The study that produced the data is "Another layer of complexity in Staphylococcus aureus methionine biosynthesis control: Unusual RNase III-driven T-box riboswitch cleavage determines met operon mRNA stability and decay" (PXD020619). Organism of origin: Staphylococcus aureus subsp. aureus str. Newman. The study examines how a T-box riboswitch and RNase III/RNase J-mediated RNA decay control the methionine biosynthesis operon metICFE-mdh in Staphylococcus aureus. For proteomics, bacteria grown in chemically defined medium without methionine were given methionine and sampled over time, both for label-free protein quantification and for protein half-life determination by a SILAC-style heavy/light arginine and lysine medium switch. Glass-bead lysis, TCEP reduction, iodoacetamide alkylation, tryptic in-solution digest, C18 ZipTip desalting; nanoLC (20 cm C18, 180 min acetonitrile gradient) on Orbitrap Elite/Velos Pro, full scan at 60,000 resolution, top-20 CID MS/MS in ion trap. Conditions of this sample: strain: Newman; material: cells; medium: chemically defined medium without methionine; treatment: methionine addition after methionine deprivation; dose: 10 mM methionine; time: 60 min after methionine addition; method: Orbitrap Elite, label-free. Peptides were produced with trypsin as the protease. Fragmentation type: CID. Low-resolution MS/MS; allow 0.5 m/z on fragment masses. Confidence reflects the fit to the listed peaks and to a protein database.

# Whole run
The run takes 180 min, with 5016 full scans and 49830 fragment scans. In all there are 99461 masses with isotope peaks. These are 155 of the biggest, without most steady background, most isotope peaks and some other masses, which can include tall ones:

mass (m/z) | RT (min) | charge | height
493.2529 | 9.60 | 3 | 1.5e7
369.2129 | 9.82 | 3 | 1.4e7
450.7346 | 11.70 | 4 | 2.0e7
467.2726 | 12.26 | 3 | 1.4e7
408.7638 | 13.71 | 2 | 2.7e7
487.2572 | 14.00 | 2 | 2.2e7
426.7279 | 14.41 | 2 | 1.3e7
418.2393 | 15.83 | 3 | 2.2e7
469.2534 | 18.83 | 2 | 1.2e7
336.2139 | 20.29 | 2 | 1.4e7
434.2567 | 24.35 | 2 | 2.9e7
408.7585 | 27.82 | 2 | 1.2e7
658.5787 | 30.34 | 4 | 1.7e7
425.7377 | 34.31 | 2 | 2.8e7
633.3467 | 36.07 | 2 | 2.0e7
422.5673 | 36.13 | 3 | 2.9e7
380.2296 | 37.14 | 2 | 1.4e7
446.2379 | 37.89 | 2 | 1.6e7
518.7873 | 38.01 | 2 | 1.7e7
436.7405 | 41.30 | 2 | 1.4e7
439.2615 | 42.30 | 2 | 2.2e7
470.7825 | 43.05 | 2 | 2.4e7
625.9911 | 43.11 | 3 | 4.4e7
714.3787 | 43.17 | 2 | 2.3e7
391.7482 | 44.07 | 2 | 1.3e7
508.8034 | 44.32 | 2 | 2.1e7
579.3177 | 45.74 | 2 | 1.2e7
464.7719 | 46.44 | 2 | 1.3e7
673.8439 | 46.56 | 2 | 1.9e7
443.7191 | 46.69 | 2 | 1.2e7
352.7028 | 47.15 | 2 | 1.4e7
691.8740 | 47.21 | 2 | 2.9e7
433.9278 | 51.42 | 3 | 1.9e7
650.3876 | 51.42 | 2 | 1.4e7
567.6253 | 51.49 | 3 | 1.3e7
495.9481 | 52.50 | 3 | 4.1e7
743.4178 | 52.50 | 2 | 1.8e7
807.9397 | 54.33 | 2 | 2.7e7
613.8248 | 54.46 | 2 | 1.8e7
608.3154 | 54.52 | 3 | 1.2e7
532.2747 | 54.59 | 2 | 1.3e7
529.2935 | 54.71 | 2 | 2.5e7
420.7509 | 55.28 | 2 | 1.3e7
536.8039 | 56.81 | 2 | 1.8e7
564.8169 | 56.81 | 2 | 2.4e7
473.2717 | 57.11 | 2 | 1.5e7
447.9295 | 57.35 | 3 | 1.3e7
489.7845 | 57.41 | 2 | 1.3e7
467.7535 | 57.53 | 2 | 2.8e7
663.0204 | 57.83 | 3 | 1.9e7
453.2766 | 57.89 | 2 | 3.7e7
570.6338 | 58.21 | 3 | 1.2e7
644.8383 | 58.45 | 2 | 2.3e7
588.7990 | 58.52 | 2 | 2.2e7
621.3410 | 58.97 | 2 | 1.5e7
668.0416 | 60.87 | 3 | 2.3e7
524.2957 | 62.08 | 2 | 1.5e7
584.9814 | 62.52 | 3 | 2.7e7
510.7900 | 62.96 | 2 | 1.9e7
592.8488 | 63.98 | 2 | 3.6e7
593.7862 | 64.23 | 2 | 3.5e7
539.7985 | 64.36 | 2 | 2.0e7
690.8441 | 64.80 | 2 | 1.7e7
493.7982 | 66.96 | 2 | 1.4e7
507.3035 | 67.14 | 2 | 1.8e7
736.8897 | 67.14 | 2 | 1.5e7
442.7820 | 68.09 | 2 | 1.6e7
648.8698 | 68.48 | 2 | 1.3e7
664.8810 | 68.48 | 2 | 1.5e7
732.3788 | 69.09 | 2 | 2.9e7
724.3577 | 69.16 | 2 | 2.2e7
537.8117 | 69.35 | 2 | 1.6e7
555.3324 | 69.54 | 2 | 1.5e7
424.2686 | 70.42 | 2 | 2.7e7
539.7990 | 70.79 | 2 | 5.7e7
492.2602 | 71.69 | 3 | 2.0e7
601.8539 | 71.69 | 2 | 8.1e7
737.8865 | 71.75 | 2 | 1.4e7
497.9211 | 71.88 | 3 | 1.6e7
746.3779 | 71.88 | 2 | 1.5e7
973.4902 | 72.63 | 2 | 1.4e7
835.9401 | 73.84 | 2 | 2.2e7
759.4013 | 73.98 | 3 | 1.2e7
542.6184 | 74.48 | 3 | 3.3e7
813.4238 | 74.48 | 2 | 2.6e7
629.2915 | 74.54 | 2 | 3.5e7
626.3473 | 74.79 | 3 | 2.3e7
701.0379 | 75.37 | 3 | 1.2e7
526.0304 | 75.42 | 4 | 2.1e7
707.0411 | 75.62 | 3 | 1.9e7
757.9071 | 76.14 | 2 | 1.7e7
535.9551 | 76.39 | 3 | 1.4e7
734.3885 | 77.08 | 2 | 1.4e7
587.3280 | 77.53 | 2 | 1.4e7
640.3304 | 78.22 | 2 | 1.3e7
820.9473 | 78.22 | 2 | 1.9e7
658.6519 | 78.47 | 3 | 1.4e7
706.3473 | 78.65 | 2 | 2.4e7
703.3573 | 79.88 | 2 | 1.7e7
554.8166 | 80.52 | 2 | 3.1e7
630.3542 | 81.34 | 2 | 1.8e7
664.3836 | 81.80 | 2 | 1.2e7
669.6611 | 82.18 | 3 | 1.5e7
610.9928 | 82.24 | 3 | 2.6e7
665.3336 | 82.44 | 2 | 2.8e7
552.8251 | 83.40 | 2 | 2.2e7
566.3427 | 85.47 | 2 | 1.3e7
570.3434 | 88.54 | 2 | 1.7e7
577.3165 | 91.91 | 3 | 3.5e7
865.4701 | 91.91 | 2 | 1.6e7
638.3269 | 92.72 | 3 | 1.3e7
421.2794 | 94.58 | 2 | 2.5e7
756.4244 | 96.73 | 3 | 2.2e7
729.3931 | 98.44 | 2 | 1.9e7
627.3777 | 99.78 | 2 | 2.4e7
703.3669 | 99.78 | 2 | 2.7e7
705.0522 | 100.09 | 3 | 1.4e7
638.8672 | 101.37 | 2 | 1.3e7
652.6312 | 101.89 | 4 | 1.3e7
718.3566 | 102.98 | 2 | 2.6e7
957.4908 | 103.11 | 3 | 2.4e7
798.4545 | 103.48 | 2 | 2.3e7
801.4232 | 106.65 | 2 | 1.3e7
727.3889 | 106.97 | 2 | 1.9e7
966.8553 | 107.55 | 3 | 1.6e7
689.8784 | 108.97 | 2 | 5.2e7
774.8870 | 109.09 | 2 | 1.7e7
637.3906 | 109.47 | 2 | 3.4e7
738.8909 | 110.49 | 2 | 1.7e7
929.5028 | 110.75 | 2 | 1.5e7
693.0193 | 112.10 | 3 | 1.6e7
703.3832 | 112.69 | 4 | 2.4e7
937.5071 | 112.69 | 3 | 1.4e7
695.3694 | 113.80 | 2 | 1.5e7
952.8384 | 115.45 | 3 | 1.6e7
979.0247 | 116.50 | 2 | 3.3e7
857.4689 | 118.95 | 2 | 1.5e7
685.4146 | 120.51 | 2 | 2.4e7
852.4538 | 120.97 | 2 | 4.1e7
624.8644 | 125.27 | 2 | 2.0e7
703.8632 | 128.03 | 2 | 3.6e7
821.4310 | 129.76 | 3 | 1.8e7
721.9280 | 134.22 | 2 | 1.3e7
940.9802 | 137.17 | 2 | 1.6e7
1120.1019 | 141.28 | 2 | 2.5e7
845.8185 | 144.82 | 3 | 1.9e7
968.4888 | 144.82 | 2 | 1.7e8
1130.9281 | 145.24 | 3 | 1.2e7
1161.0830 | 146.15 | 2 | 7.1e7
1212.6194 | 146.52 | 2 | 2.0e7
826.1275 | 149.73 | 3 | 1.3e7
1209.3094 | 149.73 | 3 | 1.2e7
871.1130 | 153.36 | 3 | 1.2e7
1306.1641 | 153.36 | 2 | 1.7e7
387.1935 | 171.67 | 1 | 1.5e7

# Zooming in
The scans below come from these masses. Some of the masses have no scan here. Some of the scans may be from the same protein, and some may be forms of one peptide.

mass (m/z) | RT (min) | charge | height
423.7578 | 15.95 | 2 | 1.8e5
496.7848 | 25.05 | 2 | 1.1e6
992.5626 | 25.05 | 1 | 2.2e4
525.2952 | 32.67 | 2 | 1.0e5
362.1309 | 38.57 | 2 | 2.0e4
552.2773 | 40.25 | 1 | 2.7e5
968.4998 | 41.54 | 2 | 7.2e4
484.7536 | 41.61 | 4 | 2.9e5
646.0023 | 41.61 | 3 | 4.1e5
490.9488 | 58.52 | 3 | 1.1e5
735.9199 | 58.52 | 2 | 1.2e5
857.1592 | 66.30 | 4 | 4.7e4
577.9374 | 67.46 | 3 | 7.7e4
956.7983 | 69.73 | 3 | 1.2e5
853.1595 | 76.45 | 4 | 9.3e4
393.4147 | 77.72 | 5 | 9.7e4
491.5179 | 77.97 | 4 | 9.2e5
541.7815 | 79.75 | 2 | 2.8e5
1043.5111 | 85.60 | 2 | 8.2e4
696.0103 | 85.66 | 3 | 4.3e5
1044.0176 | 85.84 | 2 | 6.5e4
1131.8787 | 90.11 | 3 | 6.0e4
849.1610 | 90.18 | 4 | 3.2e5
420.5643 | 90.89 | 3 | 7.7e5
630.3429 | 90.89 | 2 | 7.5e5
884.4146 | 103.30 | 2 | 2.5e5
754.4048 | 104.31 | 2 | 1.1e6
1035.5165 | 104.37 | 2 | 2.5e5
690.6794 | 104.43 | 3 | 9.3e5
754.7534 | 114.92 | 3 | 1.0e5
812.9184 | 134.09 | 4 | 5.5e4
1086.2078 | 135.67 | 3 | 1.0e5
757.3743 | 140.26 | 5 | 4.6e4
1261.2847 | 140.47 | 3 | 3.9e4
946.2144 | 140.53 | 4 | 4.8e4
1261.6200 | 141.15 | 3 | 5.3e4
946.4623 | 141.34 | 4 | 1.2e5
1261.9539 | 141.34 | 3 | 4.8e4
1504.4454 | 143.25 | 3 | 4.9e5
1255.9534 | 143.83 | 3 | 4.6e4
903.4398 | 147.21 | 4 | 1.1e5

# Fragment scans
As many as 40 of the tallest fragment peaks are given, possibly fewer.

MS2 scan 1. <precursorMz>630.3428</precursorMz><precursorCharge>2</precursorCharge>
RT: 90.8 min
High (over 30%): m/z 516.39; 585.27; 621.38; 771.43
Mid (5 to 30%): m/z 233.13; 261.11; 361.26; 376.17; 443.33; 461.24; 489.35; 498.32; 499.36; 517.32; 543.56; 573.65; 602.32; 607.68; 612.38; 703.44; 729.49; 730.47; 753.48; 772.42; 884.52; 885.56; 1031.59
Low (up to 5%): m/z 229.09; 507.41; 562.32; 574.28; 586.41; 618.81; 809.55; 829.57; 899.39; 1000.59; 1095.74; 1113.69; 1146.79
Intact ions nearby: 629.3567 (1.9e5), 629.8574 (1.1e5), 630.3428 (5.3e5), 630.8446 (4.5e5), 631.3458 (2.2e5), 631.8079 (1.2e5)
Peptide candidates:
#1 IDFIWSHTLK | secure
Protein: Thioredoxin reductase (trxB, P66010)
Assigned peaks:
m/z 361.26: y3
m/z 498.32: y4
m/z 585.27: y5
m/z 771.43: y6
m/z 884.52: y7
m/z 1031.59: y8
m/z 516.39: y8(2+)
m/z 573.65: y9(2+)
m/z 229.09: b2
m/z 376.17: b3
m/z 489.35: b4
m/z 899.39: b7
m/z 1000.59: b8
m/z 1113.69: b9
m/z 753.48: y6-H2O
m/z 461.24: a4
m/z 621.38: p-H2O(2+)
m/z 586.41: y5+i
m/z 772.42: y6+i
m/z 885.56: y7+i

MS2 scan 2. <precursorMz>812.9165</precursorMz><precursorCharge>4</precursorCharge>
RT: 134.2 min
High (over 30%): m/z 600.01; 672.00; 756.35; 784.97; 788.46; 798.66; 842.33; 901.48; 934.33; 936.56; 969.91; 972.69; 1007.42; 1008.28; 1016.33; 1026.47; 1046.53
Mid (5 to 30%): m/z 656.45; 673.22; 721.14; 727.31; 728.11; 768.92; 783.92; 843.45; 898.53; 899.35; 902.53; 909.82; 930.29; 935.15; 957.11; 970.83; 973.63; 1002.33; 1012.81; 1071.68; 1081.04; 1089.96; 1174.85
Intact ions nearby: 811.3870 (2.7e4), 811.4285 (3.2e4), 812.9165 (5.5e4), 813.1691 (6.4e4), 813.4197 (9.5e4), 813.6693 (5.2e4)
Peptide candidates:
#1 IDDVFNNKHDLAALSYLTFVALDDEGKPK | secure
Protein: Thioesterase superfamily protein (NWMN_1816, A0A0H3K973)
Assigned peaks:
m/z 788.46: y7
m/z 901.48: y8
m/z 972.69: y9
m/z 1071.68: y10
m/z 798.66: y14(2+)
m/z 842.33: y15(2+)
m/z 898.53: y16(2+)
m/z 934.33: y17(2+)
m/z 969.91: y18(2+)
m/z 1026.47: y19(2+)
m/z 936.56: y25(3+)
m/z 600.01: b10(2+)
m/z 1016.33: b18(2+)
m/z 1089.96: b19(2+)
m/z 1174.85: b21(2+)
m/z 656.45: b11(2+) or y6-NH3
m/z 902.53: y8+i
m/z 973.63: y9+i

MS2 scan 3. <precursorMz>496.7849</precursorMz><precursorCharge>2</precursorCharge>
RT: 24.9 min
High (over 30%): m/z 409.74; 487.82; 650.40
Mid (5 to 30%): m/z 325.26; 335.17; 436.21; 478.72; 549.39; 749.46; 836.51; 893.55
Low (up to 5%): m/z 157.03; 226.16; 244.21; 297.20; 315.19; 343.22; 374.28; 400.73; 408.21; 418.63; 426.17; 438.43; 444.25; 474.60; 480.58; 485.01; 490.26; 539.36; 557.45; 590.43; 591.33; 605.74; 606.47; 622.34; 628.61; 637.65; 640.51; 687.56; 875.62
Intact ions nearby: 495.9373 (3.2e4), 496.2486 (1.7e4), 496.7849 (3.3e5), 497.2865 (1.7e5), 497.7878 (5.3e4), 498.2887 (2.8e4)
Peptide candidates:
#1 VGSVTLTSTK | secure
Protein: Thioredoxin reductase (trxB, P66010)
Assigned peaks:
m/z 335.17: y3
m/z 436.21: y4
m/z 549.39: y5
m/z 650.40: y6
m/z 749.46: y7
m/z 836.51: y8
m/z 893.55: y9
m/z 244.21: b3
m/z 343.22: b4
m/z 444.25: b5
m/z 557.45: b6
m/z 409.74: y8-H2O(2+)
m/z 226.16: b3-H2O
m/z 325.26: b4-H2O
m/z 426.17: b5-H2O
m/z 539.36: b6-H2O
m/z 640.51: b7-H2O
m/z 315.19: a4
m/z 487.82: p-H2O(2+)

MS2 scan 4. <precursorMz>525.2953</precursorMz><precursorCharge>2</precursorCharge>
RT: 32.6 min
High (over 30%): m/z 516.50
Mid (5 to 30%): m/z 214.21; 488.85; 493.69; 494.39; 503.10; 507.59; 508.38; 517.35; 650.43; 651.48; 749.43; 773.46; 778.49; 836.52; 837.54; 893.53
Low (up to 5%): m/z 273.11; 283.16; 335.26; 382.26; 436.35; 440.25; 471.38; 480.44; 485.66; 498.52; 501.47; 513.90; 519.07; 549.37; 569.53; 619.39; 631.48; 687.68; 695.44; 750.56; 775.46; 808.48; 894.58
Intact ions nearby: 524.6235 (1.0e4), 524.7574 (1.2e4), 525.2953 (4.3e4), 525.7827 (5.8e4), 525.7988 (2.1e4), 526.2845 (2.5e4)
Compared with scan 3, the neutral mass is about 57.02 Da heavier. Recurring here: scan 3's y3, y4, y5, y6, y7, y8 and y9.
Peptide candidates:
#1 [+57.0215]-VGSVTLTSTK | probable
Protein: Thioredoxin reductase (trxB, P66010)
Assigned peaks:
m/z 335.26: y3
m/z 436.35: y4
m/z 549.37: y5
m/z 650.43: y6
m/z 749.43: y7
m/z 836.52: y8
m/z 893.53: y9
m/z 214.21: b2
m/z 283.16: b3-H2O
m/z 382.26: b4-H2O
m/z 273.11: a3
m/z 516.50: p-H2O(2+)
m/z 651.48: y6+i
m/z 750.56: y7+i
m/z 837.54: y8+i
m/z 894.58: y9+i

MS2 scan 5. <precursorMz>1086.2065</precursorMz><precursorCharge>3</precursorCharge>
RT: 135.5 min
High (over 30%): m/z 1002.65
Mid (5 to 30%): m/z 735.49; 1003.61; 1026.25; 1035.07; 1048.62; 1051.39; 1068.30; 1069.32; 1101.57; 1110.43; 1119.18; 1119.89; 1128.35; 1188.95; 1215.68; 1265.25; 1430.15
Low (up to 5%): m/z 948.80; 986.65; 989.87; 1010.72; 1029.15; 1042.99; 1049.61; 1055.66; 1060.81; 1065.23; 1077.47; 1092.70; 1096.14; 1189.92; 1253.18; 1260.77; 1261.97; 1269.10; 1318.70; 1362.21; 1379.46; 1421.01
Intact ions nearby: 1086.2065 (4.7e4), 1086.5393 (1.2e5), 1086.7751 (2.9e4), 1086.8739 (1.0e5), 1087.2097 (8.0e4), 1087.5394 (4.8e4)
Peptide candidates:
#1 DLGITNDVGYIVTKDDM[+15.9949]TTSVPGIFAAGDVR | probable
Protein: Thioredoxin reductase (trxB, P66010)
Assigned peaks:
m/z 735.49: y7
m/z 1002.65: y10
m/z 1101.57: y11
m/z 948.80: y18(2+)
m/z 1379.46: y26(2+)
m/z 1430.15: y27(2+)
m/z 1260.77: b12
m/z 1035.07: b19(2+)
m/z 1128.35: b21(2+)
m/z 1119.18: b21-H2O(2+)
m/z 1003.61: y10+i

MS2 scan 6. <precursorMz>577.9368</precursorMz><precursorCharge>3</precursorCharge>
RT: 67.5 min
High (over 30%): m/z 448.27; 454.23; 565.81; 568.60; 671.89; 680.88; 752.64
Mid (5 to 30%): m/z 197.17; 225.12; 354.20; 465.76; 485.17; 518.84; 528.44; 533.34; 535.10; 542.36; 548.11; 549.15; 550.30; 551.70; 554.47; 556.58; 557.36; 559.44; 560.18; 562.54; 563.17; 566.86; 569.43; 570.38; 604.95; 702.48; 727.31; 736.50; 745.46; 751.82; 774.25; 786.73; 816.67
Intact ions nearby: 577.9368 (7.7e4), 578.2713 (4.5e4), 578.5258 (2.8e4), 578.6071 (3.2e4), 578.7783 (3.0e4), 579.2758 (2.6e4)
Peptide candidates: unknown

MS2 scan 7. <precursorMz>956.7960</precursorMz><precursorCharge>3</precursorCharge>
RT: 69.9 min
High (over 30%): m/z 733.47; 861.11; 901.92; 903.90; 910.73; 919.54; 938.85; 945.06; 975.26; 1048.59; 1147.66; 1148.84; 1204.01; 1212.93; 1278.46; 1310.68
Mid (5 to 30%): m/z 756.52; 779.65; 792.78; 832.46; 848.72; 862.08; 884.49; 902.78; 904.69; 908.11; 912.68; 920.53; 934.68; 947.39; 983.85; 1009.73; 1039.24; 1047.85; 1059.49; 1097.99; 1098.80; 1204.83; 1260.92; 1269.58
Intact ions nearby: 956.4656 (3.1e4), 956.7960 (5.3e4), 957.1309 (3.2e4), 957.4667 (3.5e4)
Peptide candidates: not identified

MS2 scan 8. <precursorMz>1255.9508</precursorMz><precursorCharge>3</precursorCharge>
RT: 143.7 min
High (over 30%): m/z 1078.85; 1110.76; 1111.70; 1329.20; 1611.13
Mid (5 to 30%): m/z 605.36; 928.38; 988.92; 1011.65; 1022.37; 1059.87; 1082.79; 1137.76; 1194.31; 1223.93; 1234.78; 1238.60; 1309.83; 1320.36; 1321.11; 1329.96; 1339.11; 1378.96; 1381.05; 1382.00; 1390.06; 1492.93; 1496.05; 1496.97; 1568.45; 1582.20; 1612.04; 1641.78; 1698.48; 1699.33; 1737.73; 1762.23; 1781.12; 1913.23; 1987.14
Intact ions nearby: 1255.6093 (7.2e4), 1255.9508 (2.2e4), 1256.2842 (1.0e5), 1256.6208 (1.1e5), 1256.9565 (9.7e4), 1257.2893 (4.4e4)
Peptide candidates:
#1 RHPVDVC[+57.0215]FVPIGDNFTMGIDDASYAINEFIKPK | probable
Protein: UPF0173 metal-dependent hydrolase NWMN_1601 (NWMN_1601, A6QHP1)
Assigned peaks:
m/z 988.92: y8
m/z 1059.87: y9
m/z 1309.83: y11
m/z 1496.05: y13
m/z 1611.13: y14
m/z 1781.12: y16
m/z 1137.76: y20(2+)
m/z 1223.93: y22(2+)
m/z 605.36: b5
m/z 1011.65: b8
m/z 1110.76: b9
m/z 1492.93: b13
m/z 928.38: b16(2+)
m/z 1022.37: b18(2+)
m/z 1078.85: b19(2+)
m/z 1390.06: b25(2+)
m/z 1762.23: b31(2+)
m/z 1082.79: a9
m/z 1381.05: y12 or b25-H2O(2+)
m/z 1111.70: b9+i
m/z 1496.97: y13+i
m/z 1612.04: y14+i

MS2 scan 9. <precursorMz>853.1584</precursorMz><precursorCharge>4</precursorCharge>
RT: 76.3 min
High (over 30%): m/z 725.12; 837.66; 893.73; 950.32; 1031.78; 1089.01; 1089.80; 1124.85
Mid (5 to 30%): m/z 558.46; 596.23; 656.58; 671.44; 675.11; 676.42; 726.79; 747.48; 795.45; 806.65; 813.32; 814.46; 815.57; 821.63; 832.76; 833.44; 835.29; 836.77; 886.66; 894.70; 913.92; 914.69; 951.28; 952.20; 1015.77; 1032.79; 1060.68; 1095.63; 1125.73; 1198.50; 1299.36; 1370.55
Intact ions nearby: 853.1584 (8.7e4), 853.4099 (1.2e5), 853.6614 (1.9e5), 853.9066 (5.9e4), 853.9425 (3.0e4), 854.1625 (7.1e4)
Peptide candidates:
#1 KTGATVIGSAEM[+15.9949]ADYLSSYHGVENVHGMNIGGK | secure
Protein: UPF0173 metal-dependent hydrolase NWMN_1601 (NWMN_1601, A6QHP1)
Assigned peaks:
m/z 676.42: y7
m/z 656.58: y13(2+)
m/z 725.12: y14(2+)
m/z 806.65: y15(2+)
m/z 893.73: y17(2+)
m/z 596.23: y17(3+)
m/z 950.32: y18(2+)
m/z 1031.78: y19(2+)
m/z 1089.01: y20(2+)
m/z 1124.85: y21(2+)
m/z 1198.50: y22(2+)
m/z 1370.55: y26(2+)
m/z 913.92: y26(3+)
m/z 558.46: b6
m/z 671.44: b7
m/z 815.57: b9
m/z 886.66: b10
m/z 1015.77: b11
m/z 675.11: b14(2+)
m/z 1299.36: b25(2+)
m/z 795.45: y8-H2O or b23(3+)
m/z 813.32: y8 or b16(2+)

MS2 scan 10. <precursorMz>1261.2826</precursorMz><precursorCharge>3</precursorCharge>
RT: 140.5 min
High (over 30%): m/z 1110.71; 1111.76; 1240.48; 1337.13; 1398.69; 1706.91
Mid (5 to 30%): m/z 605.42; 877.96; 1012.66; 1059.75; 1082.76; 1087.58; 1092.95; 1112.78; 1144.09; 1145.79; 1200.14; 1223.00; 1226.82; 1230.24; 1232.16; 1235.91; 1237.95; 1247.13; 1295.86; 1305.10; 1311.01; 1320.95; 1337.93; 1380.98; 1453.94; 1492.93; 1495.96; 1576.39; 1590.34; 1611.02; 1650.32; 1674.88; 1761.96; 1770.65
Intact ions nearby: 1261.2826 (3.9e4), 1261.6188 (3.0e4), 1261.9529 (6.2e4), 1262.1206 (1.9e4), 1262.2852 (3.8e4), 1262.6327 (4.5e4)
Relative to scan 8, the neutral mass is about 16.00 Da heavier. Recurring here: that scan's b5, b9, b13, y9, y13 and y14. Shifted by that mass, divided by the ion's charge: scan 8's y20(2+) to 1145.79.
Peptide candidates:
#1 RHPVDVC[+57.0215]FVPIGDNFTM[+15.9949]GIDDASYAINEFIKPK | probable
Protein: UPF0173 metal-dependent hydrolase NWMN_1601 (NWMN_1601, A6QHP1)
Assigned peaks:
m/z 1059.75: y9
m/z 1380.98: y12
m/z 1495.96: y13
m/z 1611.02: y14
m/z 1145.79: y20(2+)
m/z 1337.13: y24(2+)
m/z 605.42: b5
m/z 1110.71: b9
m/z 1320.95: b11
m/z 1492.93: b13
m/z 1144.09: b20(2+)
m/z 1082.76: a9
m/z 1223.00: y10 or y22-H2O(2+)
m/z 1111.76: b9+i

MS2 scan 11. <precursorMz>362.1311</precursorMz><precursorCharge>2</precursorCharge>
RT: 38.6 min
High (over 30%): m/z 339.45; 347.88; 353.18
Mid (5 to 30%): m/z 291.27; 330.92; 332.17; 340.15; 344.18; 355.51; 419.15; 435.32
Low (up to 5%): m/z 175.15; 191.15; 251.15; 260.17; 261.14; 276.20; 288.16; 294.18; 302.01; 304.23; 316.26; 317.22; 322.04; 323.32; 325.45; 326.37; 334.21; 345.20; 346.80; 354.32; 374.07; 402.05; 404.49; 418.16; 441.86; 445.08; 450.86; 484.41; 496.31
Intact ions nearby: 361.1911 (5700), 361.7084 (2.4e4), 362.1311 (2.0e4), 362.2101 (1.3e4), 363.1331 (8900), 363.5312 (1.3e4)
Peptide candidates: no confident match

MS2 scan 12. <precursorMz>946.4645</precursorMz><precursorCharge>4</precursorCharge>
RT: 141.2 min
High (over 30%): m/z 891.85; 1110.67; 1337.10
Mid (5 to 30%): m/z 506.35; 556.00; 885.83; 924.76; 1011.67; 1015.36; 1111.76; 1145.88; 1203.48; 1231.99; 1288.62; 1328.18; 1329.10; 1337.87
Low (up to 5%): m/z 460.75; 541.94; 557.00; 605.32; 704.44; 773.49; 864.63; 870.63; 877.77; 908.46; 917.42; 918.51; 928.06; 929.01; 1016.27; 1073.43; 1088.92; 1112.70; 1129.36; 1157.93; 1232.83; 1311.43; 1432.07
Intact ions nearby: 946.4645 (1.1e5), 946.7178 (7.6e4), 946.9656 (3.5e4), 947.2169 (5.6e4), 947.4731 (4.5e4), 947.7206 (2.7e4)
Against scan 10, the neutral mass is about 1.00 Da heavier. Shared peaks include that scan's b5, b9 and y24(2+).
Peptide candidates:
#1 RHPVDVC[+57.0215]FVPIGDNFTM[+15.9949]GIDDASYAIN[+0.9840]EFIKPK | favoured
#2 RHPVDVC[+57.0215]FVPIGDN[+0.9840]FTM[+15.9949]GIDDASYAINEFIKPK | outside chance
#3 RHPVDVC[+57.0215]FVPIGDNFTM[+15.9949]GIDDASYAINEFIKPK as its M+1 isotope | outside chance
Either deamidation, or the instrument picked a heavier isotope.
Protein: UPF0173 metal-dependent hydrolase NWMN_1601 (NWMN_1601, A6QHP1)
Assigned peaks for the first candidate:
m/z 891.85: y16(2+)
m/z 1015.36: y18(2+)
m/z 1231.99: y22(2+)
m/z 1288.62: y23(2+)
m/z 1337.10: y24(2+)
m/z 605.32: b5
m/z 704.44: b6
m/z 864.63: b7
m/z 1011.67: b8
m/z 506.35: b8(2+)
m/z 1110.67: b9
m/z 556.00: b9(2+)
m/z 877.77: b15(2+)
m/z 928.06: b16(2+)
m/z 1328.18: y24-H2O(2+)
m/z 1111.76: b9+i

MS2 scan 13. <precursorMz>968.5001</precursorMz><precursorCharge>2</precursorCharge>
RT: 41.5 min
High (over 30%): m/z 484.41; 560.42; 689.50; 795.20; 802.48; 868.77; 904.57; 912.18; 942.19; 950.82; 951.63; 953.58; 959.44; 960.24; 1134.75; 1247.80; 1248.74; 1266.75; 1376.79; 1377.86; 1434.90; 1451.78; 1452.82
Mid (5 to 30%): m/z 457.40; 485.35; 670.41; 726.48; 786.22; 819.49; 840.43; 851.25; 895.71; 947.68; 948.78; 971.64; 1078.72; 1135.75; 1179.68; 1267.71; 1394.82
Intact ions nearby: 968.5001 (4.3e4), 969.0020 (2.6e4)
Peptide candidates:
#1 LSFHGQSTIYLEGNNKK | secure
Protein: UPF0173 metal-dependent hydrolase NWMN_1601 (NWMN_1601, A6QHP1)
Assigned peaks:
m/z 560.42: y5
m/z 689.50: y6
m/z 802.48: y7
m/z 1078.72: y9
m/z 1179.68: y10
m/z 1266.75: y11
m/z 1394.82: y12
m/z 1451.78: y13
m/z 726.48: y13(2+)
m/z 795.20: y14(2+)
m/z 868.77: y15(2+)
m/z 912.18: y16(2+)
m/z 670.41: b6
m/z 971.64: b9
m/z 1134.75: b10
m/z 1247.80: b11
m/z 1376.79: b12
m/z 895.71: b16(2+)
m/z 947.68: y8-H2O
m/z 786.22: y14-H2O(2+)
m/z 840.43: b8-H2O
m/z 953.58: b9-H2O
m/z 457.40: a4
m/z 959.44: p-H2O(2+)
m/z 1135.75: b10+i
m/z 1248.74: b11+i
m/z 1267.71: y11+i
m/z 1377.86: b12+i
m/z 1452.82: y13+i

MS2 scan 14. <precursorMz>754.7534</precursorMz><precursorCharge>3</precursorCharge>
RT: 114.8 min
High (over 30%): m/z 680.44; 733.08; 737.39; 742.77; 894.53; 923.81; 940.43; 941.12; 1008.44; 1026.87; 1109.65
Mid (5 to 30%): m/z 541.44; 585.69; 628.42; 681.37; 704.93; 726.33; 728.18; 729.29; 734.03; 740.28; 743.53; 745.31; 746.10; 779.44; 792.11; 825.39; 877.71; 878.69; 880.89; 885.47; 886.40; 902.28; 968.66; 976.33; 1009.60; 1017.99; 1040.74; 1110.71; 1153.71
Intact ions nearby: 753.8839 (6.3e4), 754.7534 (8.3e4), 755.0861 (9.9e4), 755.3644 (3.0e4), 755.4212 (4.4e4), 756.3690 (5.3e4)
Peptide candidates:
#1 PLTAPFKDLGITNDVGYIVTK | secure
Protein: Thioredoxin reductase (trxB, P66010)
Assigned peaks:
m/z 680.44: y6
m/z 779.44: y7
m/z 894.53: y8
m/z 1109.65: y10
m/z 940.43: y17(2+)
m/z 976.33: y18(2+)
m/z 1026.87: y19(2+)
m/z 1040.74: b10
m/z 1153.71: b11
m/z 742.77: b14(2+)
m/z 792.11: b15(2+)
m/z 902.28: b17(2+)
m/z 1008.44: y9 or b19(2+)
m/z 681.37: y6+i
m/z 1110.71: y10+i

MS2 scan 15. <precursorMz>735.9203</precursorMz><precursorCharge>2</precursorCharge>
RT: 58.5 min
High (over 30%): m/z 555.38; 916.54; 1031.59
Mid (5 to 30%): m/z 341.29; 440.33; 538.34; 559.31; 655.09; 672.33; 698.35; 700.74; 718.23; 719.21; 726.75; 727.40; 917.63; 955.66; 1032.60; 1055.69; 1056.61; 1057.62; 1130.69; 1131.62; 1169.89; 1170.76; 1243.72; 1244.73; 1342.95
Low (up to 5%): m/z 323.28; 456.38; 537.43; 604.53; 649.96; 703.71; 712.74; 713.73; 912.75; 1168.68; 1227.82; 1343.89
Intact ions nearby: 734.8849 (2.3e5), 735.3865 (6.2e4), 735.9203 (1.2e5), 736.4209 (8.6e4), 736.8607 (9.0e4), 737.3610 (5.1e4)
Peptide candidates:
#1 KVIVDPFISNNPK | secure
Protein: UPF0173 metal-dependent hydrolase NWMN_1601 (NWMN_1601, A6QHP1)
Assigned peaks:
m/z 559.31: y5
m/z 672.33: y6
m/z 916.54: y8
m/z 1031.59: y9
m/z 1130.69: y10
m/z 1243.72: y11
m/z 1342.95: y12
m/z 341.29: b3
m/z 440.33: b4
m/z 555.38: b5
m/z 912.75: b8
m/z 1227.82: b11
m/z 323.28: b3-H2O
m/z 537.43: b5-H2O
m/z 538.34: b5-NH3
m/z 726.75: p-H2O(2+)
m/z 917.63: y8+i
m/z 1032.60: y9+i
m/z 1131.62: y10+i
m/z 1244.73: y11+i
m/z 1343.89: y12+i

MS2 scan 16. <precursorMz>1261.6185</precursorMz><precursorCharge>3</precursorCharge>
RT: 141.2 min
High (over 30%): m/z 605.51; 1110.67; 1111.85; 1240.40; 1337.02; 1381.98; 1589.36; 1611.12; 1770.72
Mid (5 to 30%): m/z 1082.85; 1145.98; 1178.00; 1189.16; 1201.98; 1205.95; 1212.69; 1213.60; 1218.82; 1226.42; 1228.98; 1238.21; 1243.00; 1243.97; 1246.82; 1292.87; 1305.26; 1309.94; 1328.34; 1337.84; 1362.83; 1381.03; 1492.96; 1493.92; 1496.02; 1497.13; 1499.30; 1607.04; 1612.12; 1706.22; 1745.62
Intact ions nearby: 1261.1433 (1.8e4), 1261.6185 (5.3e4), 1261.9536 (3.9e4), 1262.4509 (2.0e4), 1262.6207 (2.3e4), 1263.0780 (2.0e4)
Peptide candidates:
#1 RHPVDVC[+57.0215]FVPIGDN[+0.9840]FTM[+15.9949]GIDDASYAINEFIKPK | uncertain
#2 RHPVDVC[+57.0215]FVPIGDNFTM[+15.9949]GIDDASYAINEFIKPK as its M+1 isotope | outside chance
#3 RHPVDVC[+57.0215]FVPIGDNFTM[+15.9949]GIDDASYAIN[+0.9840]EFIKPK | outside chance
Protein: UPF0173 metal-dependent hydrolase NWMN_1601 (NWMN_1601, A6QHP1), if the peptide is right
Assigned peaks for the first candidate:
m/z 1309.94: y11
m/z 1381.03: y12
m/z 1496.02: y13
m/z 1611.12: y14
m/z 1337.02: y24(2+)
m/z 1745.62: y31(2+)
m/z 605.51: b5
m/z 1110.67: b9
m/z 1492.96: b13
m/z 1362.83: b24(2+)
m/z 1770.72: b31(2+)
m/z 1205.95: y10-NH3
m/z 1328.34: y24-H2O(2+)
m/z 1228.98: b22-H2O(2+)
m/z 1082.85: a9
m/z 1292.87: y11-NH3 or a11
m/z 1706.22: y15-H2O or b30(2+)
m/z 1111.85: b9+i
m/z 1493.92: b13+i
m/z 1497.13: y13+i
m/z 1612.12: y14+i

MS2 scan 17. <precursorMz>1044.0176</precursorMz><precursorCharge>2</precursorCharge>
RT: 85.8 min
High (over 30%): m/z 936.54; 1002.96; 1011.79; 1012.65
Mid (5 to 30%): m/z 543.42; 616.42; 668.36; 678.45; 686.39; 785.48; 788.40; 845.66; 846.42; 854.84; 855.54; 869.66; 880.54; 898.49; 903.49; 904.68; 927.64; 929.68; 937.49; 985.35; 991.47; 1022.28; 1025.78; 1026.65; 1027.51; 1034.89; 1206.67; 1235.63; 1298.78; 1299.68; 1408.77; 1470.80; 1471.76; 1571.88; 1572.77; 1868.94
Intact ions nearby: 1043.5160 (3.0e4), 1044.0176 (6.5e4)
Peptide candidates:
#1 TIYHTGDTGLFSDM[+15.9949]SLIAK as its M+1 isotope | secure
Protein: UPF0173 metal-dependent hydrolase NWMN_1601 (NWMN_1601, A6QHP1)
Assigned peaks:
m/z 678.45: y6
m/z 880.54: y8
m/z 1027.51: y9
m/z 1298.78: y12
m/z 1470.80: y14
m/z 1571.88: y15
m/z 936.54: y17(2+)
m/z 616.42: b5
m/z 788.40: b7
m/z 1206.67: b11
m/z 1408.77: b13
m/z 1868.94: b17
m/z 927.64: y17-H2O(2+)
m/z 1034.89: p-H2O(2+)
m/z 1299.68: y12+i
m/z 1471.76: y14+i
m/z 1572.77: y15+i

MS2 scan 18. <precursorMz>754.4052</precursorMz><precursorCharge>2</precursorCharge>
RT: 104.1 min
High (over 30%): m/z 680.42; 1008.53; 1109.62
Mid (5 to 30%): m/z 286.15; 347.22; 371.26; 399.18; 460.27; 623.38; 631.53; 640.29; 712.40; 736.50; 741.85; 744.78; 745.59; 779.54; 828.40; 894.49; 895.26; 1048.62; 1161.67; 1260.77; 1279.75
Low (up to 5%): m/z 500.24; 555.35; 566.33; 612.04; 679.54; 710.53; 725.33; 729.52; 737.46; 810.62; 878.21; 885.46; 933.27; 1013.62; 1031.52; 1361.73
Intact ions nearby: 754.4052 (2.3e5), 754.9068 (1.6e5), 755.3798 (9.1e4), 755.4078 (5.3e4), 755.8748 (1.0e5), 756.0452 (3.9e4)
Relative to scan 14, the neutral mass is about 754.44 Da lighter. Recurring here: that scan's y6, y7, y8 and y10. Moved by the same mass: scan 14's b10 to 286.15 (b3 here), b11 to 399.18 (b4 here).
Peptide candidates:
#1 DLGITNDVGYIVTK | secure
Protein: Thioredoxin reductase (trxB, P66010)
Assigned peaks:
m/z 347.22: y3
m/z 460.27: y4
m/z 623.38: y5
m/z 680.42: y6
m/z 779.54: y7
m/z 894.49: y8
m/z 1008.53: y9
m/z 1109.62: y10
m/z 555.35: y10(2+)
m/z 612.04: y11(2+)
m/z 1279.75: y12
m/z 640.29: y12(2+)
m/z 286.15: b3
m/z 399.18: b4
m/z 500.24: b5
m/z 729.52: b7
m/z 828.40: b8
m/z 885.46: b9
m/z 1048.62: b10
m/z 1161.67: b11
m/z 1260.77: b12
m/z 1361.73: b13
m/z 631.53: y12-H2O(2+)
m/z 712.40: b7-NH3
m/z 1031.52: b10-NH3
m/z 371.26: a4
m/z 745.59: p-H2O(2+)

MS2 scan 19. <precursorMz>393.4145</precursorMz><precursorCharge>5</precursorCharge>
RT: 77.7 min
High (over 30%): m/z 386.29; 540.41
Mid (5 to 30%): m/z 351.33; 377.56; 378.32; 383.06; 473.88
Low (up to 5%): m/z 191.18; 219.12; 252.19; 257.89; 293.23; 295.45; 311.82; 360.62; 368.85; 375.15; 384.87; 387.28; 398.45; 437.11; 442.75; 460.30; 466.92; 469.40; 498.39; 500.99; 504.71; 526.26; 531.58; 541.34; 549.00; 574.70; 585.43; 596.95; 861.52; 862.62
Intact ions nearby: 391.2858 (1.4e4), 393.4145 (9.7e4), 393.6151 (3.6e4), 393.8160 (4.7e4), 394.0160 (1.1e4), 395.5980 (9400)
Peptide candidates:
#1 AFKNDKIDFIWSHTLK | probable
Protein: Thioredoxin reductase (trxB, P66010)
Assigned peaks:
m/z 293.23: y5(2+)
m/z 386.29: y6(2+)
m/z 442.75: y7(2+)
m/z 383.06: y9(3+)
m/z 466.92: b8(2+)
m/z 540.41: b9(2+)
m/z 596.95: b10(2+)
m/z 191.18: a2

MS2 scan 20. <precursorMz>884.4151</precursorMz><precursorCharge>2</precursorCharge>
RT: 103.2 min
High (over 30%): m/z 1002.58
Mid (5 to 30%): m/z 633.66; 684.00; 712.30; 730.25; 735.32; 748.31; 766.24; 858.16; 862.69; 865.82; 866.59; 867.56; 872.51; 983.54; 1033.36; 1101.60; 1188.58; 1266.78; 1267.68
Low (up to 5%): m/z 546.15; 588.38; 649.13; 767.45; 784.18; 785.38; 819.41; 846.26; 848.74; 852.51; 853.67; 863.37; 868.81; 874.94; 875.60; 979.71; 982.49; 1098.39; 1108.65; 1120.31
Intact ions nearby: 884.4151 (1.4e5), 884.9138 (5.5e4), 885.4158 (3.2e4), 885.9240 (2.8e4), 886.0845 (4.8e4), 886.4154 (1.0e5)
Relative to scan 5, the neutral mass is about 1488.78 Da lighter. The peaks in common include scan 5's y7, y10 and y11.
Peptide candidates:
#1 DDM[+15.9949]TTSVPGIFAAGDVR | probable
Protein: Thioredoxin reductase (trxB, P66010)
Assigned peaks:
m/z 588.38: y6
m/z 735.32: y7
m/z 1002.58: y10
m/z 1101.60: y11
m/z 1188.58: y12
m/z 766.24: b7
m/z 863.37: b8
m/z 1033.36: b10
m/z 649.13: b6-H2O
m/z 748.31: b7-H2O

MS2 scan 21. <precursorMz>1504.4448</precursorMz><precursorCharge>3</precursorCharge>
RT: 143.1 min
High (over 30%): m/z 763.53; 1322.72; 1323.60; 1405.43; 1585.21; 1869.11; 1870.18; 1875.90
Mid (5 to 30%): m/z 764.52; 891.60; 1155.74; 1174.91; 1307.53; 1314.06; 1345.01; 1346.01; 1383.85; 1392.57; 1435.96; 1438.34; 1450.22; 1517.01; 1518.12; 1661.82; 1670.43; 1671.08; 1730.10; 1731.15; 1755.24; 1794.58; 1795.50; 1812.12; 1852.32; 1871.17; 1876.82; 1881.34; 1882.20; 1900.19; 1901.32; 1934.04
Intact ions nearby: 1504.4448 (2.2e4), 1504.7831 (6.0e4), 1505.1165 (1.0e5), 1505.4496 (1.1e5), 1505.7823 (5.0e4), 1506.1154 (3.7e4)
Peptide candidates:
#1 ISVPIHYDTFPLIEQDPQQFKDAVNVGDVQILKPGESVQF | uncertain
Protein: UPF0173 metal-dependent hydrolase NWMN_1601 (NWMN_1601, A6QHP1), if the peptide is right
Assigned peaks:
m/z 763.53: y7
m/z 891.60: y8
m/z 1345.01: y12
m/z 1517.01: y14
m/z 1730.10: y16
m/z 1900.19: y18
m/z 1383.85: b12
m/z 1869.11: b16
m/z 1812.12: y17-NH3
m/z 1155.74: b10-H2O
m/z 1518.12: b27-H2O(2+)
m/z 764.52: y7+i
m/z 1346.01: y12+i
m/z 1870.18: b16+i
m/z 1901.32: y18+i

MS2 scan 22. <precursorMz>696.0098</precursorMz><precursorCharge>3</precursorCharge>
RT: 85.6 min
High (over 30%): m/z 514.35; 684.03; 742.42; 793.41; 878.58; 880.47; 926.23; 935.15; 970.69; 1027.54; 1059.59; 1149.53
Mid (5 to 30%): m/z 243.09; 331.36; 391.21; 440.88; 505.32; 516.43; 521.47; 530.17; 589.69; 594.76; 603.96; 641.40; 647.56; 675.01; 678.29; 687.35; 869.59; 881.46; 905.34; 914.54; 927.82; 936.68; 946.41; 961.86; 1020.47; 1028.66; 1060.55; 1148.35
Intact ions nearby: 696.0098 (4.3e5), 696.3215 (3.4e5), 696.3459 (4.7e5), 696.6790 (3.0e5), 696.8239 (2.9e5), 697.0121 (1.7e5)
Peptide candidates:
#1 TIYHTGDTGLFSDM[+15.9949]SLIAK | secure
Protein: UPF0173 metal-dependent hydrolase NWMN_1601 (NWMN_1601, A6QHP1)
Assigned peaks:
m/z 331.36: y3
m/z 678.29: y6
m/z 793.41: y7
m/z 880.47: y8
m/z 440.88: y8(2+)
m/z 1027.54: y9
m/z 514.35: y9(2+)
m/z 936.68: y17(2+)
m/z 946.41: b9
m/z 1059.59: b10
m/z 530.17: b10(2+)
m/z 603.96: b11(2+)
m/z 647.56: b12(2+)
m/z 878.58: b16(2+)
m/z 935.15: b17(2+)
m/z 970.69: b18(2+)
m/z 505.32: y9-H2O(2+)
m/z 521.47: b10-H2O(2+)
m/z 594.76: b11-H2O(2+)
m/z 869.59: b16-H2O(2+)
m/z 926.23: b17-H2O(2+)
m/z 881.46: y8+i
m/z 1028.66: y9+i
m/z 1060.55: b10+i

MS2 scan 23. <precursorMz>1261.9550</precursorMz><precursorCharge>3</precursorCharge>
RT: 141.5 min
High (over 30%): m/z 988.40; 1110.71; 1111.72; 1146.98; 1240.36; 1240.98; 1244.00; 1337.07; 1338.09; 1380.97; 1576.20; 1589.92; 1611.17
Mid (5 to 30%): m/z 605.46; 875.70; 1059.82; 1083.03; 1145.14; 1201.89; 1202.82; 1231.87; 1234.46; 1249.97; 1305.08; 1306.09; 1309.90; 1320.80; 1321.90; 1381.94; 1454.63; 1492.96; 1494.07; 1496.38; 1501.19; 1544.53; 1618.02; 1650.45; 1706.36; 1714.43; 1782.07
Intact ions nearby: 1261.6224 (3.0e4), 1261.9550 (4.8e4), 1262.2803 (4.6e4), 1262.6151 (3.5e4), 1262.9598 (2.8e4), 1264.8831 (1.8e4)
Peptide candidates:
#1 RHPVDVC[+57.0215]FVPIGDN[+0.9840]FTM[+15.9949]GIDDASYAINEFIKPK as its M+1 isotope | uncertain
#2 RHPVDVC[+57.0215]FVPIGDNFTM[+15.9949]GIDDASYAINEFIKPK as its M+2 isotope | outside chance
Either deamidation, or the instrument picked a heavier isotope.
Protein: UPF0173 metal-dependent hydrolase NWMN_1601 (NWMN_1601, A6QHP1)
Assigned peaks for the first candidate:
m/z 875.70: y7
m/z 988.40: y8
m/z 1059.82: y9
m/z 1309.90: y11
m/z 1380.97: y12
m/z 1611.17: y14
m/z 1337.07: y24(2+)
m/z 1589.92: y28(2+)
m/z 605.46: b5
m/z 1110.71: b9
m/z 1320.80: b11
m/z 1492.96: b13
m/z 1454.63: b26(2+)
m/z 1576.20: b28(2+)
m/z 1706.36: b30(2+)
m/z 1111.72: b9+i
m/z 1321.90: b11+i
m/z 1381.94: y12+i
m/z 1494.07: b13+i

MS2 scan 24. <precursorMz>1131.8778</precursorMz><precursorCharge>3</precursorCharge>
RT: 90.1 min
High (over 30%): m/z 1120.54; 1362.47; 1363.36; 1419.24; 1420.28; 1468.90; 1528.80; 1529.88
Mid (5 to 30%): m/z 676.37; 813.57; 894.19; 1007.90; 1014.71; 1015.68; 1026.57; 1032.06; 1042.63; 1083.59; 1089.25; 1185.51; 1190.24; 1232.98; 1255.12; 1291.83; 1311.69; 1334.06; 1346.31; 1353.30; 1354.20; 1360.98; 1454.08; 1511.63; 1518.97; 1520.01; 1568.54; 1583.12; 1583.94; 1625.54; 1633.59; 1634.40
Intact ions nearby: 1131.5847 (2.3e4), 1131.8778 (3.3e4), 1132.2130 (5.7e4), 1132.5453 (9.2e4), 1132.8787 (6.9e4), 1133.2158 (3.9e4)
Against scan 9, the neutral mass is about 15.99 Da lighter. Shared peaks include scan 9's b11, y7 and y20(2+). Shifted by that mass, divided by the ion's charge: that scan's y22(2+) to 1190.24, y26(2+) to 1362.47.
Peptide candidates:
#1 KTGATVIGSAEMADYLSSYHGVENVHGMNIGGK | probable
Protein: UPF0173 metal-dependent hydrolase NWMN_1601 (NWMN_1601, A6QHP1)
Assigned peaks:
m/z 676.37: y7
m/z 813.57: y8
m/z 1026.57: y10
m/z 1311.69: y13
m/z 1089.25: y20(2+)
m/z 1190.24: y22(2+)
m/z 1334.06: y25(2+)
m/z 1362.47: y26(2+)
m/z 1518.97: y29(2+)
m/z 1583.12: y31(2+)
m/z 1633.59: y32(2+)
m/z 1015.68: b11
m/z 1454.08: b28(2+)
m/z 1353.30: y26-H2O(2+)

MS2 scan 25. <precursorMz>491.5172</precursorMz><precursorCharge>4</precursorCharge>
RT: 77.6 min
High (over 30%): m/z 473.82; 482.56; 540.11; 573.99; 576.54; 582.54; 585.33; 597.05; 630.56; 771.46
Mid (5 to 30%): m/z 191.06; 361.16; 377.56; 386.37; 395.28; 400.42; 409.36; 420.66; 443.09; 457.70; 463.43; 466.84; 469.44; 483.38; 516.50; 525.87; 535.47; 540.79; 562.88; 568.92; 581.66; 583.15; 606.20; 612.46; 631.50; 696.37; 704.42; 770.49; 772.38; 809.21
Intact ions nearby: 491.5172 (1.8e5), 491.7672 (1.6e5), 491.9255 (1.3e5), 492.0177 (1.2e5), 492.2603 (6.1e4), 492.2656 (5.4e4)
The same neutral mass as scan 19, in a different charge state and at about the same time. Shared peaks include that scan's b8(2+), b10(2+) and y6(2+).
Peptide candidates:
#1 AFKNDKIDFIWSHTLK | secure
Protein: Thioredoxin reductase (trxB, P66010)
Assigned peaks:
m/z 361.16: y3
m/z 585.33: y5
m/z 771.46: y6
m/z 386.37: y6(2+)
m/z 516.50: y8(2+)
m/z 573.99: y9(2+)
m/z 630.56: y10(2+)
m/z 463.43: y11(3+)
m/z 809.21: y13(2+)
m/z 582.54: y14(3+)
m/z 704.42: b6
m/z 409.36: b7(2+)
m/z 466.84: b8(2+)
m/z 597.05: b10(2+)
m/z 568.92: b14(3+)
m/z 191.06: a2
m/z 443.09: y7(2+) or b4-H2O
m/z 540.11: b9(2+) or y13(3+)
m/z 576.54: b5 or y14-H2O(3+)
m/z 772.38: y6+i

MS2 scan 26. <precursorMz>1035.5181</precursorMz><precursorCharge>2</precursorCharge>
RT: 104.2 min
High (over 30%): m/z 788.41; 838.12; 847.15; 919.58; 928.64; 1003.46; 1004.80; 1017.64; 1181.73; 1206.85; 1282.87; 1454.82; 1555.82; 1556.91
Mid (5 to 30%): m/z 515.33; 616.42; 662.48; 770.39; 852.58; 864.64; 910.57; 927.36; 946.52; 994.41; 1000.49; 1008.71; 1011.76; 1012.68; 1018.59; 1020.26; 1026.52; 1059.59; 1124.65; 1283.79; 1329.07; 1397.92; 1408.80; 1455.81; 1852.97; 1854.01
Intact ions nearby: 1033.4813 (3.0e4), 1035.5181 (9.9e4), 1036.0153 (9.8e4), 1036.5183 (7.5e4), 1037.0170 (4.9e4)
Against scan 22, the neutral mass is about 15.99 Da lighter. Shared peaks include scan 22's b9 and b10. Moved by the same mass, divided by the ion's charge: that scan's b17(2+) to 927.36, y6 to 662.48, y8 to 864.64, y9 to 1011.76, y17(2+) to 928.64.
Peptide candidates:
#1 TIYHTGDTGLFSDMSLIAK | secure
Protein: UPF0173 metal-dependent hydrolase NWMN_1601 (NWMN_1601, A6QHP1)
Assigned peaks:
m/z 662.48: y6
m/z 864.64: y8
m/z 1011.76: y9
m/z 1124.65: y10
m/z 1181.73: y11
m/z 1282.87: y12
m/z 1397.92: y13
m/z 1454.82: y14
m/z 1555.82: y15
m/z 847.15: y16(2+)
m/z 928.64: y17(2+)
m/z 515.33: b4
m/z 616.42: b5
m/z 788.41: b7
m/z 946.52: b9
m/z 1059.59: b10
m/z 1206.85: b11
m/z 1408.80: b13
m/z 1852.97: b17
m/z 927.36: b17(2+)
m/z 770.39: b7-H2O
m/z 1026.52: p-H2O(2+)
m/z 1283.79: y12+i
m/z 1455.81: y14+i
m/z 1556.91: y15+i
m/z 1854.01: b17+i

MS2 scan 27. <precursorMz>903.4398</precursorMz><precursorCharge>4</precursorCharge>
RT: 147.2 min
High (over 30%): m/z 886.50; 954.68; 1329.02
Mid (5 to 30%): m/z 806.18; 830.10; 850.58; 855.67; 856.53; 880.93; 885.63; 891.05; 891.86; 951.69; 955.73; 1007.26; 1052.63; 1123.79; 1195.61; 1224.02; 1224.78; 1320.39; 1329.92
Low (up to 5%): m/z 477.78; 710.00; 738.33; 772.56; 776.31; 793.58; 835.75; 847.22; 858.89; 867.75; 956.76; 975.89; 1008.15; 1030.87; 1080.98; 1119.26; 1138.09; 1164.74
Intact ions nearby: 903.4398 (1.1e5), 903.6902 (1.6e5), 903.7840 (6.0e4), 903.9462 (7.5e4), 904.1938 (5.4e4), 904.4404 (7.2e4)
Against scan 8, the neutral mass is about 155.10 Da lighter. Recurring here: that scan's y20(2+) and y22(2+). Shifted by that mass, divided by the ion's charge: that scan's b16(2+) to 850.58 (b15(2+) here).
Peptide candidates:
#1 HPVDVC[+57.0215]FVPIGDN[+0.9840]FTMGIDDASYAINEFIKPK | favoured
#2 HPVDVC[+57.0215]FVPIGDNFTMGIDDASYAIN[+0.9840]EFIKPK | outside chance
Positional isomers that this scan does not fully resolve.
Protein: UPF0173 metal-dependent hydrolase NWMN_1601 (NWMN_1601, A6QHP1), if the peptide is right
Assigned peaks for the first candidate:
m/z 891.05: y16(2+)
m/z 1007.26: y18(2+)
m/z 1138.09: y20(2+)
m/z 1224.02: y22(2+)
m/z 1329.02: y24(2+)
m/z 886.50: y24(3+)
m/z 855.67: b7
m/z 954.68: b8
m/z 477.78: b8(2+)
m/z 1164.74: b10
m/z 850.58: b15(2+)
m/z 856.53: b7+i
m/z 955.73: b8+i

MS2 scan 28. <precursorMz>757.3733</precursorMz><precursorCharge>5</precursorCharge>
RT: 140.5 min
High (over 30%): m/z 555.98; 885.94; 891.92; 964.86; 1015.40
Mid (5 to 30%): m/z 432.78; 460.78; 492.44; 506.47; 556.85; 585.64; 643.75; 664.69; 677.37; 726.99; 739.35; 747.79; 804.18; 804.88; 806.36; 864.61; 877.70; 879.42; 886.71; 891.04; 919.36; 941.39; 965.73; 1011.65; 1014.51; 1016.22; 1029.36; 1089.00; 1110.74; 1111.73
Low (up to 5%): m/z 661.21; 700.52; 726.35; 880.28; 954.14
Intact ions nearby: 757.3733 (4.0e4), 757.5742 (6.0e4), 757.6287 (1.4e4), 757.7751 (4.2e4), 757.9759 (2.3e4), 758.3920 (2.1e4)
Peptide candidates:
#1 RHPVDVC[+57.0215]FVPIGDNFTM[+15.9949]GIDDASYAINEFIKPK as its M+1 isotope | uncertain
#2 RHPVDVC[+57.0215]FVPIGDNFTM[+15.9949]GIDDASYAIN[+0.9840]EFIKPK | outside chance
Either deamidation, or the instrument picked a heavier isotope.
Protein: UPF0173 metal-dependent hydrolase NWMN_1601 (NWMN_1601, A6QHP1)
Assigned peaks for the first candidate:
m/z 806.36: y14(2+)
m/z 891.04: y16(2+)
m/z 964.86: y17(2+)
m/z 643.75: y17(3+)
m/z 1015.40: y18(2+)
m/z 677.37: y18(3+)
m/z 891.92: y24(3+)
m/z 864.61: b7
m/z 432.78: b7(2+)
m/z 1011.65: b8
m/z 506.47: b8(2+)
m/z 1110.74: b9
m/z 555.98: b9(2+)
m/z 804.18: b14(2+)
m/z 877.70: b15(2+)
m/z 1111.73: b9+i

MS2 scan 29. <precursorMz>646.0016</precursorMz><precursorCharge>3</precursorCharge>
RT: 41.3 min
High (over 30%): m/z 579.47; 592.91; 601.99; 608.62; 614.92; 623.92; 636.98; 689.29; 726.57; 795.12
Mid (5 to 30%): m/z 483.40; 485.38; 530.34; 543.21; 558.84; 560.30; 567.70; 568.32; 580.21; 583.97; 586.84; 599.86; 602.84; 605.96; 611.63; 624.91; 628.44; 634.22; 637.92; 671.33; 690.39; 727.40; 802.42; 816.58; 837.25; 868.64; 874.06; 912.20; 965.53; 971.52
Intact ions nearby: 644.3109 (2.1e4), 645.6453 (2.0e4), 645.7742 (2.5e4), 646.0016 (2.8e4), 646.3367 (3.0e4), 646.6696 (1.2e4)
The same neutral mass as scan 13, at another charge and at about the same time. The peaks in common include scan 13's b9, y5, y6, y7, y13(2+), y14(2+), y15(2+) and y16(2+).
Peptide candidates:
#1 LSFHGQSTIYLEGNNKK | secure
Protein: UPF0173 metal-dependent hydrolase NWMN_1601 (NWMN_1601, A6QHP1)
Assigned peaks:
m/z 560.30: y5
m/z 689.29: y6
m/z 802.42: y7
m/z 965.53: y8
m/z 483.40: y8(2+)
m/z 726.57: y13(2+)
m/z 795.12: y14(2+)
m/z 868.64: y15(2+)
m/z 579.47: y15(3+)
m/z 912.20: y16(2+)
m/z 608.62: y16(3+)
m/z 971.52: b9
m/z 567.70: b10(2+)
m/z 671.33: y6-H2O
m/z 558.84: b10-H2O(2+)
m/z 690.39: y6+i

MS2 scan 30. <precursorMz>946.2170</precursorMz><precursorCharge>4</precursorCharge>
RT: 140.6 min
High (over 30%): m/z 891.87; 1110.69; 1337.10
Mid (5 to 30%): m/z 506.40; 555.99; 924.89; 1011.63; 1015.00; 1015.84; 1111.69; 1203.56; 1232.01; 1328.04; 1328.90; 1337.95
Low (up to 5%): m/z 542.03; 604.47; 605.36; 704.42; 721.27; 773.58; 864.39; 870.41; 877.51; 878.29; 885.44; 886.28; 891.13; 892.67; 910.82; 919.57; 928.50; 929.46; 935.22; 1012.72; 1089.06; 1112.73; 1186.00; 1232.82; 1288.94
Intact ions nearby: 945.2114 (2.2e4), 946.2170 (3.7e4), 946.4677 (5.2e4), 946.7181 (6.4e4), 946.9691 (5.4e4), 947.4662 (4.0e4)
Relative to scan 8, this peptide measures about 16.01 Da heavier. Shared peaks include that scan's b8 and b9. Moved by the same mass, divided by the ion's charge: scan 8's y22(2+) to 1232.01.
Peptide candidates:
#1 RHPVDVC[+57.0215]FVPIGDNFTM[+15.9949]GIDDASYAINEFIKPK | probable
Protein: UPF0173 metal-dependent hydrolase NWMN_1601 (NWMN_1601, A6QHP1)
Assigned peaks:
m/z 891.13: y16(2+)
m/z 1232.01: y22(2+)
m/z 1337.10: y24(2+)
m/z 891.87: y24(3+)
m/z 924.89: y25(3+)
m/z 704.42: b6
m/z 864.39: b7
m/z 1011.63: b8
m/z 506.40: b8(2+)
m/z 1110.69: b9
m/z 555.99: b9(2+)
m/z 604.47: b10(2+)
m/z 877.51: b15(2+)
m/z 1012.72: b8+i
m/z 1111.69: b9+i

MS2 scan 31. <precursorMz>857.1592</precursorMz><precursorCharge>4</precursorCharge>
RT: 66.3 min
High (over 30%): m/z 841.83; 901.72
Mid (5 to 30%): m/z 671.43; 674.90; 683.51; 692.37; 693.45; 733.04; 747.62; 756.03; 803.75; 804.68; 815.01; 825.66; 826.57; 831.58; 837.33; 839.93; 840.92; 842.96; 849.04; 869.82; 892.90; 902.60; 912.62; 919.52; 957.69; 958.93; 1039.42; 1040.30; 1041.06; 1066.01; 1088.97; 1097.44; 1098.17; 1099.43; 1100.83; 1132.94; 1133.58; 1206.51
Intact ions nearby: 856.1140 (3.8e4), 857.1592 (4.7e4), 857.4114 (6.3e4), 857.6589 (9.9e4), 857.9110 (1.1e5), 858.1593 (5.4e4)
Against scan 9, the neutral mass is about 16.00 Da heavier. Recurring here: that scan's b7 and b14(2+). Shifted by that mass, divided by the ion's charge: that scan's y7 to 692.37, y14(2+) to 733.04, y17(2+) to 901.72, y19(2+) to 1039.42, y20(2+) to 1097.44.
Peptide candidates:
#1 KTGATVIGSAEM[+15.9949]ADYLSSYHGVENVHGM[+15.9949]NIGGK | probable
Protein: UPF0173 metal-dependent hydrolase NWMN_1601 (NWMN_1601, A6QHP1)
Assigned peaks:
m/z 692.37: y7
m/z 733.04: y14(2+)
m/z 901.72: y17(2+)
m/z 1039.42: y19(2+)
m/z 693.45: y19(3+)
m/z 1097.44: y20(2+)
m/z 1132.94: y21(2+)
m/z 671.43: b7
m/z 674.90: b14(2+)

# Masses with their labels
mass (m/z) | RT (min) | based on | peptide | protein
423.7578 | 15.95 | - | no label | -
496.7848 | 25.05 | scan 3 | VGSVTLTSTK | trxB
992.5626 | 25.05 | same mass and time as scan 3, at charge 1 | VGSVTLTSTK | trxB
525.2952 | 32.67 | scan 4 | [+57.0215]-VGSVTLTSTK | trxB
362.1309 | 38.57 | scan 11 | no label | -
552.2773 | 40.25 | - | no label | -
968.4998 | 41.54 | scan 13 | LSFHGQSTIYLEGNNKK | NWMN_1601
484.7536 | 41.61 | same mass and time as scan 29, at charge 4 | LSFHGQSTIYLEGNNKK | NWMN_1601
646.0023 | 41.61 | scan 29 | LSFHGQSTIYLEGNNKK | NWMN_1601
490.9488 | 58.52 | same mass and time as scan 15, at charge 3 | KVIVDPFISNNPK | NWMN_1601
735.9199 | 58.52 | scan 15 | KVIVDPFISNNPK | NWMN_1601
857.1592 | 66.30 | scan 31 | KTGATVIGSAEM[+15.9949]ADYLSSYHGVENVHGM[+15.9949]NIGGK | NWMN_1601
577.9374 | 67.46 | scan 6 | no label | -
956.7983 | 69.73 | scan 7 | no label | -
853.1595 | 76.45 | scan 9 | KTGATVIGSAEM[+15.9949]ADYLSSYHGVENVHGMNIGGK | NWMN_1601
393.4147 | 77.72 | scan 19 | AFKNDKIDFIWSHTLK | trxB
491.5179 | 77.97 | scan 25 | AFKNDKIDFIWSHTLK | trxB
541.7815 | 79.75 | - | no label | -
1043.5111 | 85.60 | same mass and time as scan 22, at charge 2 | TIYHTGDTGLFSDM[+15.9949]SLIAK | NWMN_1601
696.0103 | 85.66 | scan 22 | TIYHTGDTGLFSDM[+15.9949]SLIAK | NWMN_1601
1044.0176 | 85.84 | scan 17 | TIYHTGDTGLFSDM[+15.9949]SLIAK as its M+1 isotope | NWMN_1601
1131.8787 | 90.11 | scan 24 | KTGATVIGSAEMADYLSSYHGVENVHGMNIGGK | NWMN_1601
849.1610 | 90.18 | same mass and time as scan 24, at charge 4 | KTGATVIGSAEMADYLSSYHGVENVHGMNIGGK | NWMN_1601
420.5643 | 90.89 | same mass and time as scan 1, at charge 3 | IDFIWSHTLK | trxB
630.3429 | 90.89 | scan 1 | IDFIWSHTLK | trxB
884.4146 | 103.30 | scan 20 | DDM[+15.9949]TTSVPGIFAAGDVR | trxB
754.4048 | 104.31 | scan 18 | DLGITNDVGYIVTK | trxB
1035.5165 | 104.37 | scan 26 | TIYHTGDTGLFSDMSLIAK | NWMN_1601
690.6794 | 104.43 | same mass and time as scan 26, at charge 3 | TIYHTGDTGLFSDMSLIAK | NWMN_1601
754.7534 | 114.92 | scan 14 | PLTAPFKDLGITNDVGYIVTK | trxB
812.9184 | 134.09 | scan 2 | IDDVFNNKHDLAALSYLTFVALDDEGKPK | Thioesterase superfamily protein (A0A0H3K973)
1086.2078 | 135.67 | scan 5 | DLGITNDVGYIVTKDDM[+15.9949]TTSVPGIFAAGDVR | trxB
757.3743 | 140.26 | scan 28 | RHPVDVC[+57.0215]FVPIGDNFTM[+15.9949]GIDDASYAINEFIKPK as its M+1 isotope (uncertain) | NWMN_1601
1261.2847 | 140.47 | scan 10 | RHPVDVC[+57.0215]FVPIGDNFTM[+15.9949]GIDDASYAINEFIKPK | NWMN_1601
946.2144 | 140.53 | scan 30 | RHPVDVC[+57.0215]FVPIGDNFTM[+15.9949]GIDDASYAINEFIKPK | NWMN_1601
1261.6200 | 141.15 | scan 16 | RHPVDVC[+57.0215]FVPIGDN[+0.9840]FTM[+15.9949]GIDDASYAINEFIKPK (only a guess) | NWMN_1601, if the peptide is right
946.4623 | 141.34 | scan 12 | RHPVDVC[+57.0215]FVPIGDNFTM[+15.9949]GIDDASYAIN[+0.9840]EFIKPK (uncertain) | NWMN_1601
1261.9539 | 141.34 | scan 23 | RHPVDVC[+57.0215]FVPIGDN[+0.9840]FTM[+15.9949]GIDDASYAINEFIKPK as its M+1 isotope (uncertain) | NWMN_1601
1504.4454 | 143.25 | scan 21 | ISVPIHYDTFPLIEQDPQQFKDAVNVGDVQILKPGESVQF (uncertain) | NWMN_1601, if the peptide is right
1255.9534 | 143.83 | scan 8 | RHPVDVC[+57.0215]FVPIGDNFTMGIDDASYAINEFIKPK | NWMN_1601
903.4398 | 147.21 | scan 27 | HPVDVC[+57.0215]FVPIGDN[+0.9840]FTMGIDDASYAINEFIKPK (uncertain) | NWMN_1601, if the peptide is right

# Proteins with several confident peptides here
- Scans 1, 3, 4, 5, 14, 18, 19, 20 and 25: 7 peptides of Thioredoxin reductase (trxB, P66010). These scans cover residues 189-204, 213-222 and 242-279 of its 311 residues.
- Scans 8, 9, 10, 12, 13, 15, 17, 22, 23, 24, 26, 28, 29, 30 and 31: 5 peptides of UPF0173 metal-dependent hydrolase NWMN_1601 (NWMN_1601, A6QHP1). These scans cover residues 3-31, 63-95 and 138-189 of its 229 residues. Scans 16, 21 and 27 may belong here too.